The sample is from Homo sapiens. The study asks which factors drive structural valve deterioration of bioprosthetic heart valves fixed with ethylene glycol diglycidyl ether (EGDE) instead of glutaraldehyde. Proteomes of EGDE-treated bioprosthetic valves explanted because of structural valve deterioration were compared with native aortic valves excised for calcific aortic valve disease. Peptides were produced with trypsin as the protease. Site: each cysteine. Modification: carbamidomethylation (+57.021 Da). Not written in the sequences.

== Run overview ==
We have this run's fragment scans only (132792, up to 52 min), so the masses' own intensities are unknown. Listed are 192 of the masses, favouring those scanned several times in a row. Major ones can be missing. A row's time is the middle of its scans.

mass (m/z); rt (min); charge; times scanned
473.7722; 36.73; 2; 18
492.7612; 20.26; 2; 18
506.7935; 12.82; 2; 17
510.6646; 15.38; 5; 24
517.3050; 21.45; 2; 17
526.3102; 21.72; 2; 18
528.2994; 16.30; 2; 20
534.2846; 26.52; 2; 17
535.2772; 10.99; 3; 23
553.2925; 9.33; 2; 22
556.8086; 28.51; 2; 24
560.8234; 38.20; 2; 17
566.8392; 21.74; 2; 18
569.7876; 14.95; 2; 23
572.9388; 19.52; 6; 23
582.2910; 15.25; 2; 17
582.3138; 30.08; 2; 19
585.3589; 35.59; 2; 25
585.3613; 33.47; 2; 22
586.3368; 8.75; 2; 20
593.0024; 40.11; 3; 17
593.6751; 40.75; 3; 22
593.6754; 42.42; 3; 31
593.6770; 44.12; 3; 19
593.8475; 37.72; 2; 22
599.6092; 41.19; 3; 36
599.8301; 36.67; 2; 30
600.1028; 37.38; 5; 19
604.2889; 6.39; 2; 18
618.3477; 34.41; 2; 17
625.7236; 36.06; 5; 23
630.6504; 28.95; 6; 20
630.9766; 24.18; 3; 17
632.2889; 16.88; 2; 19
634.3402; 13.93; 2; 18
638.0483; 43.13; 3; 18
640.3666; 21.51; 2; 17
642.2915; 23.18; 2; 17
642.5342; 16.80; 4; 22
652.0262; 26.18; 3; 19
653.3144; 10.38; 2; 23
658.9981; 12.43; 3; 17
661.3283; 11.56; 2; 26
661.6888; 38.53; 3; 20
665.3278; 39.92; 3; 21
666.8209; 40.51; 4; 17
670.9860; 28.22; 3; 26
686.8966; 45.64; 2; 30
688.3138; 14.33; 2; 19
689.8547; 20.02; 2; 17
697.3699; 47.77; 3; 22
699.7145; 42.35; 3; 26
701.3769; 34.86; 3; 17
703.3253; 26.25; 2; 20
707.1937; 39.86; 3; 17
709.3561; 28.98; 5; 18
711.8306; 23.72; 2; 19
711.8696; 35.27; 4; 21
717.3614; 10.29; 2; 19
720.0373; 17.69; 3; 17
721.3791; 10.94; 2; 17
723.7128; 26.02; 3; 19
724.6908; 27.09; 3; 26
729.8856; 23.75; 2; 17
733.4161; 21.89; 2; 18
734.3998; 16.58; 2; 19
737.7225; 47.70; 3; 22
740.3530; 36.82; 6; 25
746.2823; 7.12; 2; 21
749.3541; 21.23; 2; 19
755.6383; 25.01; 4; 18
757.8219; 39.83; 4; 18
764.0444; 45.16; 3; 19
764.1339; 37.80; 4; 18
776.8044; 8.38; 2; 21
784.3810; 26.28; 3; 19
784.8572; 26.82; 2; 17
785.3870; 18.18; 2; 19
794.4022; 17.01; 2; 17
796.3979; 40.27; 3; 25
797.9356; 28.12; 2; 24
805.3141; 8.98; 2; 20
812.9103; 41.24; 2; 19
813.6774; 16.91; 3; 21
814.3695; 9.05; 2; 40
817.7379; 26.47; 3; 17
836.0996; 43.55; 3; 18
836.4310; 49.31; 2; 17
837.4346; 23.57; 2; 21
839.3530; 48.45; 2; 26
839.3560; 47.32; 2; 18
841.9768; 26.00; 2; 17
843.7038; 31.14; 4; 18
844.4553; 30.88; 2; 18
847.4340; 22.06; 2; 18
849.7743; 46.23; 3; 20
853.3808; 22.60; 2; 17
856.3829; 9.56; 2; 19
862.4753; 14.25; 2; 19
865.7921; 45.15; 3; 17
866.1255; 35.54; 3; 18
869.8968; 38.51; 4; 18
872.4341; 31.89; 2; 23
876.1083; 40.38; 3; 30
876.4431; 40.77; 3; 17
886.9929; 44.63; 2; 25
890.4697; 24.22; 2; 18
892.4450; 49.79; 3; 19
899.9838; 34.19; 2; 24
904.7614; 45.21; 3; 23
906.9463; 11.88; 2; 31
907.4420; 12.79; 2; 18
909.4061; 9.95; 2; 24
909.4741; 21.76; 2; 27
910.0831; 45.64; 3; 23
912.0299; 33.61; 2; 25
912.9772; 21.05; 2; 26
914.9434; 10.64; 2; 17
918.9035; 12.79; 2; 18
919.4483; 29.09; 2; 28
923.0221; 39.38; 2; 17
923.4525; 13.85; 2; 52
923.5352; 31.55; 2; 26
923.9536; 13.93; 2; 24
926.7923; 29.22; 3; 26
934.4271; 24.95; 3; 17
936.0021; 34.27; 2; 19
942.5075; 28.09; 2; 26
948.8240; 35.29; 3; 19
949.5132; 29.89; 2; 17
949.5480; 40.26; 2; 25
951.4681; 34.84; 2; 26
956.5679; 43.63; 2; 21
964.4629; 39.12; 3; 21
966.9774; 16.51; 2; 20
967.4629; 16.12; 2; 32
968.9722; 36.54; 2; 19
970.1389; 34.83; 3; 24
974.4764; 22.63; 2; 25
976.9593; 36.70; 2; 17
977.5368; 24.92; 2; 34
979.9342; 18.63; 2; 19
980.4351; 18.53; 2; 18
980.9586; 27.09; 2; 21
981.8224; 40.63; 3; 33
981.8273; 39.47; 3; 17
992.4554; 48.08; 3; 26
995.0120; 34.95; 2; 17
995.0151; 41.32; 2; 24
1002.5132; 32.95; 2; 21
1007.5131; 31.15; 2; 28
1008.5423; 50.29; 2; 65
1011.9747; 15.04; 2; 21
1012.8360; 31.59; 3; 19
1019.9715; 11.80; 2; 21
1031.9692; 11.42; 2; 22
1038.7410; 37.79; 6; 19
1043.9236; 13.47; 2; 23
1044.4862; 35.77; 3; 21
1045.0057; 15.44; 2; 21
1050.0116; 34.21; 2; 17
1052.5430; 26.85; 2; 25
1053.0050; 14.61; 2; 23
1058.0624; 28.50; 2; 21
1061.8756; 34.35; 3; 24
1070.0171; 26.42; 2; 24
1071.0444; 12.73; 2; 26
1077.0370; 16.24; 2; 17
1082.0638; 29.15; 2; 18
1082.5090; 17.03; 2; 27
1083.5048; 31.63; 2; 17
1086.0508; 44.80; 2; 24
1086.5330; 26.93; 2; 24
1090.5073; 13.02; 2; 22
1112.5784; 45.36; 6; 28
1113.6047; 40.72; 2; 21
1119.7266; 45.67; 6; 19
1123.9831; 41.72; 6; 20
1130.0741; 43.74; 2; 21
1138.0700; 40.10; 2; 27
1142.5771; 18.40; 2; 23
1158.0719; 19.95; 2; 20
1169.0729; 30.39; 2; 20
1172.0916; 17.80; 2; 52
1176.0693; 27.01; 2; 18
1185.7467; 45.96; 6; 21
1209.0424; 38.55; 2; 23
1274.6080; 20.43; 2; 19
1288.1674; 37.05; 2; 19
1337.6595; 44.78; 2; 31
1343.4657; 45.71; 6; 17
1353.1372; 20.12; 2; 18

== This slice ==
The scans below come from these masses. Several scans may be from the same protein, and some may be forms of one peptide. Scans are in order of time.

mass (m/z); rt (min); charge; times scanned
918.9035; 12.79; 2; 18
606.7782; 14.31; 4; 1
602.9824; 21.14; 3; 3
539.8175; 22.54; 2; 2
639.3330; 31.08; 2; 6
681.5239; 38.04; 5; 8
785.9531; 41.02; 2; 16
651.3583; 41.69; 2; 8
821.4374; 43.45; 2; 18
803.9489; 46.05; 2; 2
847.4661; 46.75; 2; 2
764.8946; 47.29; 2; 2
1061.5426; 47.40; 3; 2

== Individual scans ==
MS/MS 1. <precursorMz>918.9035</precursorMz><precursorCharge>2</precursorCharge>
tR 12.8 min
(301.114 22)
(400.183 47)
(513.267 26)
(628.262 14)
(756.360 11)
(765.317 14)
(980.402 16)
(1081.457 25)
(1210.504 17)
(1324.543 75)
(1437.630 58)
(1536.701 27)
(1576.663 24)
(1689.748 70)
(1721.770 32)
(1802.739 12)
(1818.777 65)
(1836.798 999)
Peak annotations:
parent 1836.798
y11 1324.543
b15 1689.748
y12 1437.630
b4 400.183
y15 1721.770
y13 1536.701
b5 513.267
y9 1081.457
b14 1576.663
b3 301.114
y10 1210.504
y8 980.402
y6 765.317
y5 628.262
b7 756.360
Proposed peptide: DGQVINETSQHHDDLE 99%
Source protein: Vimentin (VIM, P08670)

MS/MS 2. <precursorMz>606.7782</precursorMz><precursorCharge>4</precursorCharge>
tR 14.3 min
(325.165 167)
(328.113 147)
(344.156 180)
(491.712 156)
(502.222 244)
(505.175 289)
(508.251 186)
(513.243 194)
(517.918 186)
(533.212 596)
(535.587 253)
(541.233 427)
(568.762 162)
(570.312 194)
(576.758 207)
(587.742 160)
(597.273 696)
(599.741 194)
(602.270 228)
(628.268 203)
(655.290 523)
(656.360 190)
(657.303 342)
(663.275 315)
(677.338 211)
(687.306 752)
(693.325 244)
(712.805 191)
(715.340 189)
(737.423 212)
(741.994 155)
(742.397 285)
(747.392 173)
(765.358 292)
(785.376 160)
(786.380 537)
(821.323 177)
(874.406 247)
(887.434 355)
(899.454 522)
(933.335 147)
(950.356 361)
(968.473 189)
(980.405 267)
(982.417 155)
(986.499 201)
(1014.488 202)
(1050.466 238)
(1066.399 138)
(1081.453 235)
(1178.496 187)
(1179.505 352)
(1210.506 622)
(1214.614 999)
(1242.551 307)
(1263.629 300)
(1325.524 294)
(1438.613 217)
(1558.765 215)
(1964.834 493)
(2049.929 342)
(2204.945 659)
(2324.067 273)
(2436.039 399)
Compared with scan 1, this peptide measures about 587.29 Da heavier. Shared peaks include scan 1's y5, y8, y9 and y10.
Peak annotations:
b11 1214.614
y10 1210.506
y9^2 541.233
b8 887.434
y11^2 663.275
y11 1325.524
y8 980.405
y9 1081.453
parent-18^4 602.270
y12 1438.613
y5 628.268
b9 986.499
y13^3 513.243
b9-18 968.473
y19^3 741.994
Proposed peptide: TVETRDGQVIN[Deamidated]ETSQHHDDLE 90%
Source protein: Vimentin (VIM, P08670)

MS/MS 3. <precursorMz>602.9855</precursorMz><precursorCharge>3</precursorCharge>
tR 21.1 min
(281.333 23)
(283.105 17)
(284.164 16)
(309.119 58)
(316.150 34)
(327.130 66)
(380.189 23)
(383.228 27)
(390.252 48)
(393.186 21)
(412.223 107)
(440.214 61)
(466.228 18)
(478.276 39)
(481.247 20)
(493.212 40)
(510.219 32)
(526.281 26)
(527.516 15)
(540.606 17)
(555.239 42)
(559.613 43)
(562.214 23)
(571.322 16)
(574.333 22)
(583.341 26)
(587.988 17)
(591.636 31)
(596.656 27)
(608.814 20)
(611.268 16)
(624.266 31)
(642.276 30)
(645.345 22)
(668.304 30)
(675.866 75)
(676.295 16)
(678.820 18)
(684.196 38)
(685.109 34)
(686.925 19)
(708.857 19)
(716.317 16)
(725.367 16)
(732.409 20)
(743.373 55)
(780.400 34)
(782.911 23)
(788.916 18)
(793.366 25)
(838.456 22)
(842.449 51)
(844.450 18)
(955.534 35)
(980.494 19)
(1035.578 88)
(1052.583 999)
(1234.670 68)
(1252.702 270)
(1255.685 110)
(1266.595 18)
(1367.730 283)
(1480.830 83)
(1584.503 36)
Peak annotations:
y9 1052.583
y12 1367.730
y11 1252.702
a4 412.223
y9-17 1035.578
y13 1480.830
y12-17^2 675.866
y11-18 1234.670
b3 327.130
b4 440.214
b3-18 309.119
y6 743.373
y7 842.449
y3 390.252
b5 555.239
y8^2 478.276
y8 955.534
int LDS 316.150
b6-18 624.266
b6 642.276
y10^2 583.341
y10-18^2 574.333
y13-17^2 732.409
y14-18^2 788.916
y6-18 725.367
Proposed peptide: [Glu->pyro-Glu]-ETNLDSLPLVDTHSKR 65%
Source protein: Vimentin (VIM, P08670), if the peptide is right

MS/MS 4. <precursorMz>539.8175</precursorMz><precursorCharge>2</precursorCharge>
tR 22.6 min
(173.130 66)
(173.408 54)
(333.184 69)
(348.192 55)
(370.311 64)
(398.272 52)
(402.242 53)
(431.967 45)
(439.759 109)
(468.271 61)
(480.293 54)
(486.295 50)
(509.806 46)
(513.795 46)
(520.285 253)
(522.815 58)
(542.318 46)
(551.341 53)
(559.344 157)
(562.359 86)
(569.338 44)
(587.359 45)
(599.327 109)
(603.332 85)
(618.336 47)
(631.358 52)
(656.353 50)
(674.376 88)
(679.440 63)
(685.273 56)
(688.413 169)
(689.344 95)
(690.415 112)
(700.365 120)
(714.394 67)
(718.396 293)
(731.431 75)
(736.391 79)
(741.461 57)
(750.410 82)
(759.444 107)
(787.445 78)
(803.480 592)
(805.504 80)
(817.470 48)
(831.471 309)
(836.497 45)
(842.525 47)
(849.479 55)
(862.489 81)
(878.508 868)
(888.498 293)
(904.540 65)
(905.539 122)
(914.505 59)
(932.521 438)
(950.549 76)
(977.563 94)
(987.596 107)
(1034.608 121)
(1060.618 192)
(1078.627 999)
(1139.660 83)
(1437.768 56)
Peak annotations:
parent 1078.627
y7 878.508
a7 803.480
b8 932.521
b7 831.471
b6 718.396
b4 520.285
y5 559.344
b6-18 700.365
b5-18 599.327
y7^2 439.759
y8 977.563
a2 173.130
b8-18 914.505
y8-18^2 480.293
y5-17 542.318
Proposed peptide: TVYRPTLTK 99%
Source protein: Isoform 3 of Periostin (POSTN, Q15063-3)

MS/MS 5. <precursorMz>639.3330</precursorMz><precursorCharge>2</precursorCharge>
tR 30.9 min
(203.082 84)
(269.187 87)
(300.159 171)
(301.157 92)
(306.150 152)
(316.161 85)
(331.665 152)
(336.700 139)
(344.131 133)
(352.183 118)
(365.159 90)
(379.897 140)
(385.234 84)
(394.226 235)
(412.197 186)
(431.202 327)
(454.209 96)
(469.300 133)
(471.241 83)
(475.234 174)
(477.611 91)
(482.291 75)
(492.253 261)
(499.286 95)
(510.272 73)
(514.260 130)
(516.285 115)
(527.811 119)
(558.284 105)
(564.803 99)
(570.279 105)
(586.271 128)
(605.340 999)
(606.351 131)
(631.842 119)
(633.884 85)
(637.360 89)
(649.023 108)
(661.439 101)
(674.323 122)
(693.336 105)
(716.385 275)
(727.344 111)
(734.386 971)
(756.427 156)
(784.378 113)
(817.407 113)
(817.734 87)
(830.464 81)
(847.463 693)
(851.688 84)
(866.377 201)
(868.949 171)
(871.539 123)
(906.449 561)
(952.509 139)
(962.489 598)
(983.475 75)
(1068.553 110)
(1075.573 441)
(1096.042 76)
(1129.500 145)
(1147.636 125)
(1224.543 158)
Peak annotations:
y5 605.340
y6 734.386
y7 847.463
y8 962.489
y9 1075.573
b4 431.202
y4 492.253
y4-17 475.234
y10-18^2 564.803
b2 203.082
int LDIE 471.241
Proposed peptide: MALDIEIAT[Dehydrated]YR 85%
Source protein: Vimentin (VIM, P08670) (or a close relative)

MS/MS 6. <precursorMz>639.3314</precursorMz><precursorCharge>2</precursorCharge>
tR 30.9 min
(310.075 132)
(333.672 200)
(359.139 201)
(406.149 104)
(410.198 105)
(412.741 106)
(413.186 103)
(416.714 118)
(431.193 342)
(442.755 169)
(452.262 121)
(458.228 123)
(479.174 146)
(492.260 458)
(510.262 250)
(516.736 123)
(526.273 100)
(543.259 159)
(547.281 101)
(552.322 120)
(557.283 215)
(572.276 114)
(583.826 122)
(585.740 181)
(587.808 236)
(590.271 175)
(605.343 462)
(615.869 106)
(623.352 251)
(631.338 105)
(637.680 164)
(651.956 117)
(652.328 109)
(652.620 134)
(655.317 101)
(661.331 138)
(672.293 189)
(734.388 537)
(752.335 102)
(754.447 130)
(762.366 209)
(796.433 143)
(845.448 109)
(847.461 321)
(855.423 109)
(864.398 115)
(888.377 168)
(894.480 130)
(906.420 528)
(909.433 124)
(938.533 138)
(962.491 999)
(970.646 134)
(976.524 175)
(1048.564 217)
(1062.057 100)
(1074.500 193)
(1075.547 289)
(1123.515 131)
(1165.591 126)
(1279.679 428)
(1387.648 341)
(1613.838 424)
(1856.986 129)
The same precursor as scan 5 and at about the same time. Recurring here: that scan's b4, y4, y5, y6, y7 and y8.
Peak annotations:
y8 962.491
y6 734.388
y5 605.343
y4 492.260
b4 431.193
y7 847.461
b4-18 413.186
b6-18 655.317
b5-18 526.273
Proposed peptide: MALDIEIAT[Dehydrated]YR 65% / MALDIE[Dehydrated]IATYR 20%
Source protein: Vimentin (VIM, P08670) (or a close relative)

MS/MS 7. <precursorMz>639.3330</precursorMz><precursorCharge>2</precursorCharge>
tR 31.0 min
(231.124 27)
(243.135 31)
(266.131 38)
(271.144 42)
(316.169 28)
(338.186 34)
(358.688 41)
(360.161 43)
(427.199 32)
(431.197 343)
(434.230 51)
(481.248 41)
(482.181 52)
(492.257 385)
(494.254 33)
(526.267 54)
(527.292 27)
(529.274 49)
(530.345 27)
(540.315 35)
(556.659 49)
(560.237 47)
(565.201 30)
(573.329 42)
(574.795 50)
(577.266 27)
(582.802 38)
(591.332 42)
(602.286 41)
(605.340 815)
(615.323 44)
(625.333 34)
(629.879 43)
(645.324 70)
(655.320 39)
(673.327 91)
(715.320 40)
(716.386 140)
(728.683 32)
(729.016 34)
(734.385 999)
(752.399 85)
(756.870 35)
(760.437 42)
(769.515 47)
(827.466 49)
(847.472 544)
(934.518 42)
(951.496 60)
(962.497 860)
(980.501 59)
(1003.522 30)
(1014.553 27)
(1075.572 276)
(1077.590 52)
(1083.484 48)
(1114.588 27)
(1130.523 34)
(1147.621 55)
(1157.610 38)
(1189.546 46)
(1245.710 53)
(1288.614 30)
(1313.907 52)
The same precursor as scan 5 and at about the same time. Shared peaks include scan 5's b4, y4, y5, y6, y7, y8 and y9.
Peak annotations:
y6 734.385
y8 962.497
y5 605.340
y7 847.472
y4 492.257
b4 431.197
y9 1075.572
y6-18 716.386
b6 673.327
b5-18 526.267
y6-18^2 358.688
b6-18 655.320
y2 338.186
int IE 243.135
b3 316.169
Proposed peptide: MALDIEIAT[Dehydrated]YR 85%
Source protein: Vimentin (VIM, P08670) (or a close relative)

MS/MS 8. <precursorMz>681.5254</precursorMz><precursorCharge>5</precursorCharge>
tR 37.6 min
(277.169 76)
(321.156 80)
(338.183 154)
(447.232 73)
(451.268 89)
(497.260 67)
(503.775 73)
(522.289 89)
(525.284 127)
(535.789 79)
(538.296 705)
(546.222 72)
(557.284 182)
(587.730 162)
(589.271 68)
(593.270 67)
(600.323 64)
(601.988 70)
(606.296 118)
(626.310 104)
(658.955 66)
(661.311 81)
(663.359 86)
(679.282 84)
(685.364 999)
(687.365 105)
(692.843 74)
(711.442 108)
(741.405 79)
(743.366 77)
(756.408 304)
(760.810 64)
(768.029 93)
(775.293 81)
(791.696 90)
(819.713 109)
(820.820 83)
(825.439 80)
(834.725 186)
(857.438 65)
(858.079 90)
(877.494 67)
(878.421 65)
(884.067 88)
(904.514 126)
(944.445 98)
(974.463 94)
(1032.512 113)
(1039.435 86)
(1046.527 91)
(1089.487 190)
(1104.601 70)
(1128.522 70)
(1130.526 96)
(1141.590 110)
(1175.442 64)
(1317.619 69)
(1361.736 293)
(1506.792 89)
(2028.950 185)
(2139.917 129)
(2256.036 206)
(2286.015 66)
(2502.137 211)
Peak annotations:
y5 685.364
y4 538.296
y6 756.408
b10^2 587.730
y2 338.183
y8 1032.512
y3 451.268
b6 679.282
y2-17 321.156
Proposed peptide: TDTSHHDQDHPTFNKITPN[Deamidated]LAEFAFSLYR 25% / TDTSHHDQ[Deamidated]DHPTFNKITPNLAEFAFSLYR 25% / TDTSHHDQDHPTFN[Deamidated]KITPNLAEFAFSLYR 25%
Source protein: Alpha-1-antitrypsin (SERPINA1, P01009), if the peptide is right

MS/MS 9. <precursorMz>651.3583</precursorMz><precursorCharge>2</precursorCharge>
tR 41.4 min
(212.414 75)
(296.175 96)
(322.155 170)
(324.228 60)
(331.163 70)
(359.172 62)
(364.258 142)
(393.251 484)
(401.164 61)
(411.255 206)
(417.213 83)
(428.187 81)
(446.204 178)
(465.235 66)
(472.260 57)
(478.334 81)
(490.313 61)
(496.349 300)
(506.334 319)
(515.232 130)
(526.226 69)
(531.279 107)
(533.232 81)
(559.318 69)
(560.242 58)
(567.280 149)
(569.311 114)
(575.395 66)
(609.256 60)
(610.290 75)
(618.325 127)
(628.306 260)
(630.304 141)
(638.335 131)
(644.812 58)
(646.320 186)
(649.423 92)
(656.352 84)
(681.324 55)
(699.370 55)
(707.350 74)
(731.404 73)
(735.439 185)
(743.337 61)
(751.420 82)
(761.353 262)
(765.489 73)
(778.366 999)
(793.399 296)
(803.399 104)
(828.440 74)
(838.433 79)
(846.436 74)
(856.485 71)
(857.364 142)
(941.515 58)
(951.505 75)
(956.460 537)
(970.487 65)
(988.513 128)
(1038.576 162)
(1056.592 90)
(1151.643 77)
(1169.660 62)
Peak annotations:
y7 778.366
b4-18 393.251
b5-18 506.334
y7-17 761.353
b4 411.255
int PNFSSL 646.320
b7 735.439
int PNFS 446.204
b10-18 1038.576
y5 567.280
y9 988.513
int PLPNF 569.311
b10 1056.592
b11-18 1151.643
y9-18 970.487
int PNF 359.172
b11 1169.660
int LPL 324.228
int LPNF 472.260
y6 681.324
Proposed peptide: ISLPLPNFSSLN 99%
Source protein: Vimentin (VIM, P08670)

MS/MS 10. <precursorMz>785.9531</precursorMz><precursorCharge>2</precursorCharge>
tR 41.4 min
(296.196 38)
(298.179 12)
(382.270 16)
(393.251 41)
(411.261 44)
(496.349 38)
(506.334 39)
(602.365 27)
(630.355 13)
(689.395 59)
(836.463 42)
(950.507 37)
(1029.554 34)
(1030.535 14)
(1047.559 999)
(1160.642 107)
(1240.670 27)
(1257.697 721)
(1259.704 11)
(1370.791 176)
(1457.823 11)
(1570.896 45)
Compared with scan 9, this peptide measures about 269.19 Da heavier. Shared peaks include scan 9's b4. Moved by the same mass: scan 9's y5 to 836.463 (y7 here), y6 to 950.507 (y8 here), y7 to 1047.559 (y9 here), y9 to 1257.697 (y11 here).
Peak annotations:
y9 1047.559
y11 1257.697
y12 1370.791
y10 1160.642
y6 689.395
parent 1570.896
b4 411.261
y7 836.463
b4-18 393.251
b5-18 506.334
b3-18 296.196
y8 950.507
y9-18 1029.554
y5 602.365
y11-17 1240.670
y9-17 1030.535
int SLP 298.179
y13 1457.823
Proposed peptide: ISLPLPNFSSLNLR 99%
Source protein: Vimentin (VIM, P08670)

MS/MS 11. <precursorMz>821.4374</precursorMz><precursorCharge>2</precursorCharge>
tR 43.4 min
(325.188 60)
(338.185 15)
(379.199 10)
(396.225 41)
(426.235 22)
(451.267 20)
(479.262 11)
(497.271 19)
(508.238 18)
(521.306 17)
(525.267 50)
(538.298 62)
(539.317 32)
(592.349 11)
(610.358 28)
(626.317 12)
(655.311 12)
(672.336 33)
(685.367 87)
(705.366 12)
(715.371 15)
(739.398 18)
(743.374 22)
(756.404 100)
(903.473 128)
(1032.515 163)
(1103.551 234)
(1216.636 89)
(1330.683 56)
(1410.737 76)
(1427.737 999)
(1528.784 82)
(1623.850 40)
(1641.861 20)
Peak annotations:
y12 1427.737
y9 1103.551
y8 1032.515
y7 903.473
y6 756.404
y10 1216.636
y5 685.367
y13 1528.784
y4 538.298
int PNL 325.188
y11 1330.683
int PNLAE 525.267
int PNLA 396.225
int PNLAEF 672.336
b5 539.317
b6 610.358
b4 426.235
parent 1641.861
y3 451.267
b7 739.398
b5-18 521.306
y2 338.185
y12-18^2 705.366
b6-18 592.349
Proposed peptide: ITPNLAEFAFSLYR 99%
Source protein: Alpha-1-antitrypsin (SERPINA1, P01009)

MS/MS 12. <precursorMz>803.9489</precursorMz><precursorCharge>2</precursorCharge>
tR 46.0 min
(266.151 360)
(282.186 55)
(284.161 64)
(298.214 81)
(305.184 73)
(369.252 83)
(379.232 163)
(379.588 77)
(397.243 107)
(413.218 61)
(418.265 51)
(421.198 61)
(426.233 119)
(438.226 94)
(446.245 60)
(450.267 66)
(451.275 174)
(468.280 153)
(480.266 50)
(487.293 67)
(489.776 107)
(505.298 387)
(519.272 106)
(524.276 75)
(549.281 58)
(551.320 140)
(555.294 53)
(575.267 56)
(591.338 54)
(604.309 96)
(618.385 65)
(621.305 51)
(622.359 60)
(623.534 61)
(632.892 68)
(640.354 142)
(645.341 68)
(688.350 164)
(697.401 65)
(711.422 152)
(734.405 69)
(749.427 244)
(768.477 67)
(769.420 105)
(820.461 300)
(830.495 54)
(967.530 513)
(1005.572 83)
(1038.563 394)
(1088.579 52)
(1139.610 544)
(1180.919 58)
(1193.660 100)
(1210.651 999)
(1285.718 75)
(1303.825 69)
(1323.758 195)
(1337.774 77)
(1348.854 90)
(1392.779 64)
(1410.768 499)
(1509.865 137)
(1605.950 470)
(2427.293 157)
Peak annotations:
y12 1210.651
y11 1139.610
y9 967.530
y14 1410.768
y10 1038.563
y5 505.298
b3-18 266.151
y8 820.461
y7 749.427
y13 1323.758
b4-18 379.232
b5 468.280
b7 640.354
b6-18 551.320
b4 397.243
b8-18 769.420
a4 369.252
y3 305.184
y5-18 487.293
b5-18 450.267
y6 618.385
y14-18 1392.779
b3 284.161
b7-18 622.359
y4 418.265
Proposed peptide: PVSIATAFAMLSLGTK 99%
Source protein: Alpha-1-antitrypsin (SERPINA1, P01009)

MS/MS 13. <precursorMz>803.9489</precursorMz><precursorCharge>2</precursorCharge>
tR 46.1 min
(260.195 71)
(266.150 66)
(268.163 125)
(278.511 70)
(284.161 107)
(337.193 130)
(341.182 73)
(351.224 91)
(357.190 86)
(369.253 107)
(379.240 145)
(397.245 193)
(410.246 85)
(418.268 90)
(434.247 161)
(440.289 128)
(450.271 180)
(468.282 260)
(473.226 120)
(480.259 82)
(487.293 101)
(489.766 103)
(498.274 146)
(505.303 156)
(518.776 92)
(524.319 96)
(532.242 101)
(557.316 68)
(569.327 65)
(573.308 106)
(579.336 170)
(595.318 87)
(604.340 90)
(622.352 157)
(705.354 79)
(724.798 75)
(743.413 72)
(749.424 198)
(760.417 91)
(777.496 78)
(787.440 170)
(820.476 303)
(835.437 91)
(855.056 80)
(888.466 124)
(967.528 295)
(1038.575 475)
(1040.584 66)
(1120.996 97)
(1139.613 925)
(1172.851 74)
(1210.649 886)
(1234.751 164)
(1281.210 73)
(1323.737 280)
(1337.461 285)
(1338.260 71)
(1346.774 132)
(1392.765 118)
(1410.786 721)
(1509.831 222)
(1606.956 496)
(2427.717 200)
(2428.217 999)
The same precursor as scan 12 and at about the same time. The peaks in common include that scan's y7, y8, y9, y10, y11, y12, y13 and y14.
Peak annotations:
y11 1139.613
y12 1210.649
y14 1410.786
y10 1038.575
y8 820.476
y9 967.528
y13 1323.737
b5 468.282
y15 1509.831
y7 749.424
b4 397.245
b5-18 450.271
b8 787.440
b7-18 622.352
y5 505.303
b4-18 379.240
a5 440.289
y14-18 1392.765
b3 284.161
a4 369.253
y5-18 487.293
y4 418.268
b3-18 266.150
b6 569.327
Proposed peptide: PVSIATAFAMLSLGTK 99%
Source protein: Alpha-1-antitrypsin (SERPINA1, P01009)

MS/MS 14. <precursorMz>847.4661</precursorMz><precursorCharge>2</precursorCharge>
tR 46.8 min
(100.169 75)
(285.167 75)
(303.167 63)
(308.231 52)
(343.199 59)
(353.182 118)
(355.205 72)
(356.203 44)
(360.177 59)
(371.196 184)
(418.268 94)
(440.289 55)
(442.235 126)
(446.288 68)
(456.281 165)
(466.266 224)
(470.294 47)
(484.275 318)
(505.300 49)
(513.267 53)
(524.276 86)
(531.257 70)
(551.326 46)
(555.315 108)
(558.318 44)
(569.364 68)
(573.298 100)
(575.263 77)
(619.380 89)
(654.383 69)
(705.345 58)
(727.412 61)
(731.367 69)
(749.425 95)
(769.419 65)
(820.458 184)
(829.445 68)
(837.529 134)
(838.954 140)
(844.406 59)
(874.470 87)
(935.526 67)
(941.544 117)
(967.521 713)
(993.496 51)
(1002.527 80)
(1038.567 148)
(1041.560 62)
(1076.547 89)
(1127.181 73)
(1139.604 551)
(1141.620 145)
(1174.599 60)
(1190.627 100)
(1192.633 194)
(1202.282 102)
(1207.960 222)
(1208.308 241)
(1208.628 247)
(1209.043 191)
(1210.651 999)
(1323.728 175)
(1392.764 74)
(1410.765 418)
Compared with scan 12, this peptide measures about 87.03 Da heavier. Recurring here: scan 12's y5, y7, y8, y9, y10, y11, y12 and y14. Shifted by that mass: that scan's b3 to 371.196 (b4 here), b4 to 484.275 (b5 here), b5 to 555.315 (b6 here).
Peak annotations:
y12 1210.651
y9 967.521
y11 1139.604
y14 1410.765
b5 484.275
b5-18 466.266
y12-18 1192.633
y8 820.458
b4 371.196
y13 1323.728
a5 456.281
y10 1038.567
parent-17^2 838.954
b4-18 353.182
b6 555.315
y7 749.425
y4 418.268
b11 1076.547
b9 874.470
y14-18 1392.764
b8 727.412
a4 343.199
y5 505.300
Proposed peptide: SPVSIATAFAMLSLGTK 99%
Source protein: Alpha-1-antitrypsin (SERPINA1, P01009)

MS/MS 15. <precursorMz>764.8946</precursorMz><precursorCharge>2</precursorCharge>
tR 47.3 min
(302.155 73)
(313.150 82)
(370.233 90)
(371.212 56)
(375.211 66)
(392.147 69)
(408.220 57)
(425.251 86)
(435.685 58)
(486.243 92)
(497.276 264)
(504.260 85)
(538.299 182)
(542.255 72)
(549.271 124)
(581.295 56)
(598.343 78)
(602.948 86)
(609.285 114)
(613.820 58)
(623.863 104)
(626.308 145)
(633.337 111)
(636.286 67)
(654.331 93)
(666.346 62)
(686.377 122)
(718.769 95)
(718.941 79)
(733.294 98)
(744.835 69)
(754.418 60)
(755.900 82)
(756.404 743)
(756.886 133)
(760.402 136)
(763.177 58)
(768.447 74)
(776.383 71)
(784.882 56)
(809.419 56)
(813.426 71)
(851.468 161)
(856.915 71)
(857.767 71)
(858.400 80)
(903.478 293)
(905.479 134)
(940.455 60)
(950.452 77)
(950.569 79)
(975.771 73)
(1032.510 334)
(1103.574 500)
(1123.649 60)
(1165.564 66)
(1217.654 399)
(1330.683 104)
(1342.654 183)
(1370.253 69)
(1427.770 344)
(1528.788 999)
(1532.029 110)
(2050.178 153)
Against scan 11, the neutral mass is about 113.09 Da lighter. Shared peaks include scan 11's y4, y6, y7, y8, y9 and y11. Shifted by that mass: that scan's b4 to 313.150 (b3 here), b6 to 497.276 (b5 here), b7 to 626.308 (b6 here).
Peak annotations:
parent 1528.788
y6 756.404
y9 1103.574
y8 1032.510
y7 903.478
b5 497.276
y4 538.299
b6 626.308
b6-17 609.285
y11 1330.683
b3 313.150
parent-18^2 755.900
b4-18 408.220
Proposed peptide: TPNLAEFAFSLYR 99%
Source protein: Alpha-1-antitrypsin (SERPINA1, P01009)

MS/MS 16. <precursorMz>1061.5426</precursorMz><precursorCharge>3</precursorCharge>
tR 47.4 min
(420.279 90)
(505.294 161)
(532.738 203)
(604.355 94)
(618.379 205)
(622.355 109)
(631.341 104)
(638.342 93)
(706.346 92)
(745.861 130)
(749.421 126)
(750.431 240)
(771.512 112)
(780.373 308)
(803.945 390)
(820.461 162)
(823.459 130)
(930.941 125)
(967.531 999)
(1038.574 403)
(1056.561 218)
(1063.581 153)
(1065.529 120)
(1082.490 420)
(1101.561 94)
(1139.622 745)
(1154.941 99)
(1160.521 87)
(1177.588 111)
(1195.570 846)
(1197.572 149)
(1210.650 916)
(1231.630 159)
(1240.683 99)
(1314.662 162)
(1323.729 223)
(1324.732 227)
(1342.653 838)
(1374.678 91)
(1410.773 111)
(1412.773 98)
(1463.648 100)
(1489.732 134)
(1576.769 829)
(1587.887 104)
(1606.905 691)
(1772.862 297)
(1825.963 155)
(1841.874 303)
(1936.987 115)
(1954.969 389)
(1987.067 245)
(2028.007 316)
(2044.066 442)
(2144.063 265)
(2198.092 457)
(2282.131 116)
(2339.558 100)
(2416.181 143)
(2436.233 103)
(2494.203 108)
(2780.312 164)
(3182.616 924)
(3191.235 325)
Compared with scan 14, the neutral mass is about 1488.69 Da heavier. Shared peaks include that scan's y7, y8, y9, y10, y11, y12, y13 and y14.
Peak annotations:
y9 967.531
parent 3182.616
y12 1210.650
b11 1195.570
b12 1342.653
b14 1576.769
y11 1139.622
y16 1606.905
b21-18 2198.092
b10 1082.490
y10 1038.574
y16^2 803.945
b18-18 1954.969
b7 780.373
b17-18 1841.874
b16 1772.862
y13 iso1 1324.732
y13 1323.729
y6 618.379
b10-18^2 532.738
y8 820.461
y5 505.294
b23-18 2416.181
b13 1489.732
y7 749.421
y14 1410.773
b26-17^2 1374.678
Proposed peptide: Q[Deamidated]LAHQSNSTNIFFSPVSIATAFAMLSLGTK 50% / QLAHQSN[Deamidated]STNIFFSPVSIATAFAMLSLGTK 25% / QLAHQSNSTN[Deamidated]IFFSPVSIATAFAMLSLGTK 15% / QLAHQ[Deamidated]SNSTNIFFSPVSIATAFAMLSLGTK 5%
Source protein: Alpha-1-antitrypsin (SERPINA1, P01009)

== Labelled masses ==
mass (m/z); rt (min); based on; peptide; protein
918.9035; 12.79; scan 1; DGQVINETSQHHDDLE; VIM
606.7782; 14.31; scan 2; TVETRDGQVIN[Deamidated]ETSQHHDDLE; VIM
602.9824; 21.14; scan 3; [Glu->pyro-Glu]-ETNLDSLPLVDTHSKR (uncertain); VIM, if the peptide is right
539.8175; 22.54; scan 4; TVYRPTLTK; POSTN
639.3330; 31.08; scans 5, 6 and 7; MALDIEIAT[Dehydrated]YR; VIM (or a close relative)
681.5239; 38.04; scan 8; TDTSHHDQDHPTFNKITPN[Deamidated]LAEFAFSLYR (only a guess); SERPINA1, if the peptide is right
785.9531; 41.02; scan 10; ISLPLPNFSSLNLR; VIM
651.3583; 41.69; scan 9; ISLPLPNFSSLN; VIM
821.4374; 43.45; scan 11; ITPNLAEFAFSLYR; SERPINA1
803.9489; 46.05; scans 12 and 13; PVSIATAFAMLSLGTK; SERPINA1
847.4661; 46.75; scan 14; SPVSIATAFAMLSLGTK; SERPINA1
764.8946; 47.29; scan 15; TPNLAEFAFSLYR; SERPINA1
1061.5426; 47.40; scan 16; Q[Deamidated]LAHQSNSTNIFFSPVSIATAFAMLSLGTK (site uncertain); SERPINA1

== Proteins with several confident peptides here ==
- Scans 1, 2, 5, 6, 7, 9 and 10: 5 peptides of Vimentin (VIM, P08670). These scans cover residues 391-401, 411-424 and 446-466 of its 466 residues. 1 of the peptides could also come from a close relative. Scan 3 may belong here too.
- Scans 11, 12, 13, 14, 15 and 16: 5 peptides of Alpha-1-antitrypsin (SERPINA1, P01009). These scans cover residues 50-93 of its 418 residues. Scan 8 may belong here too.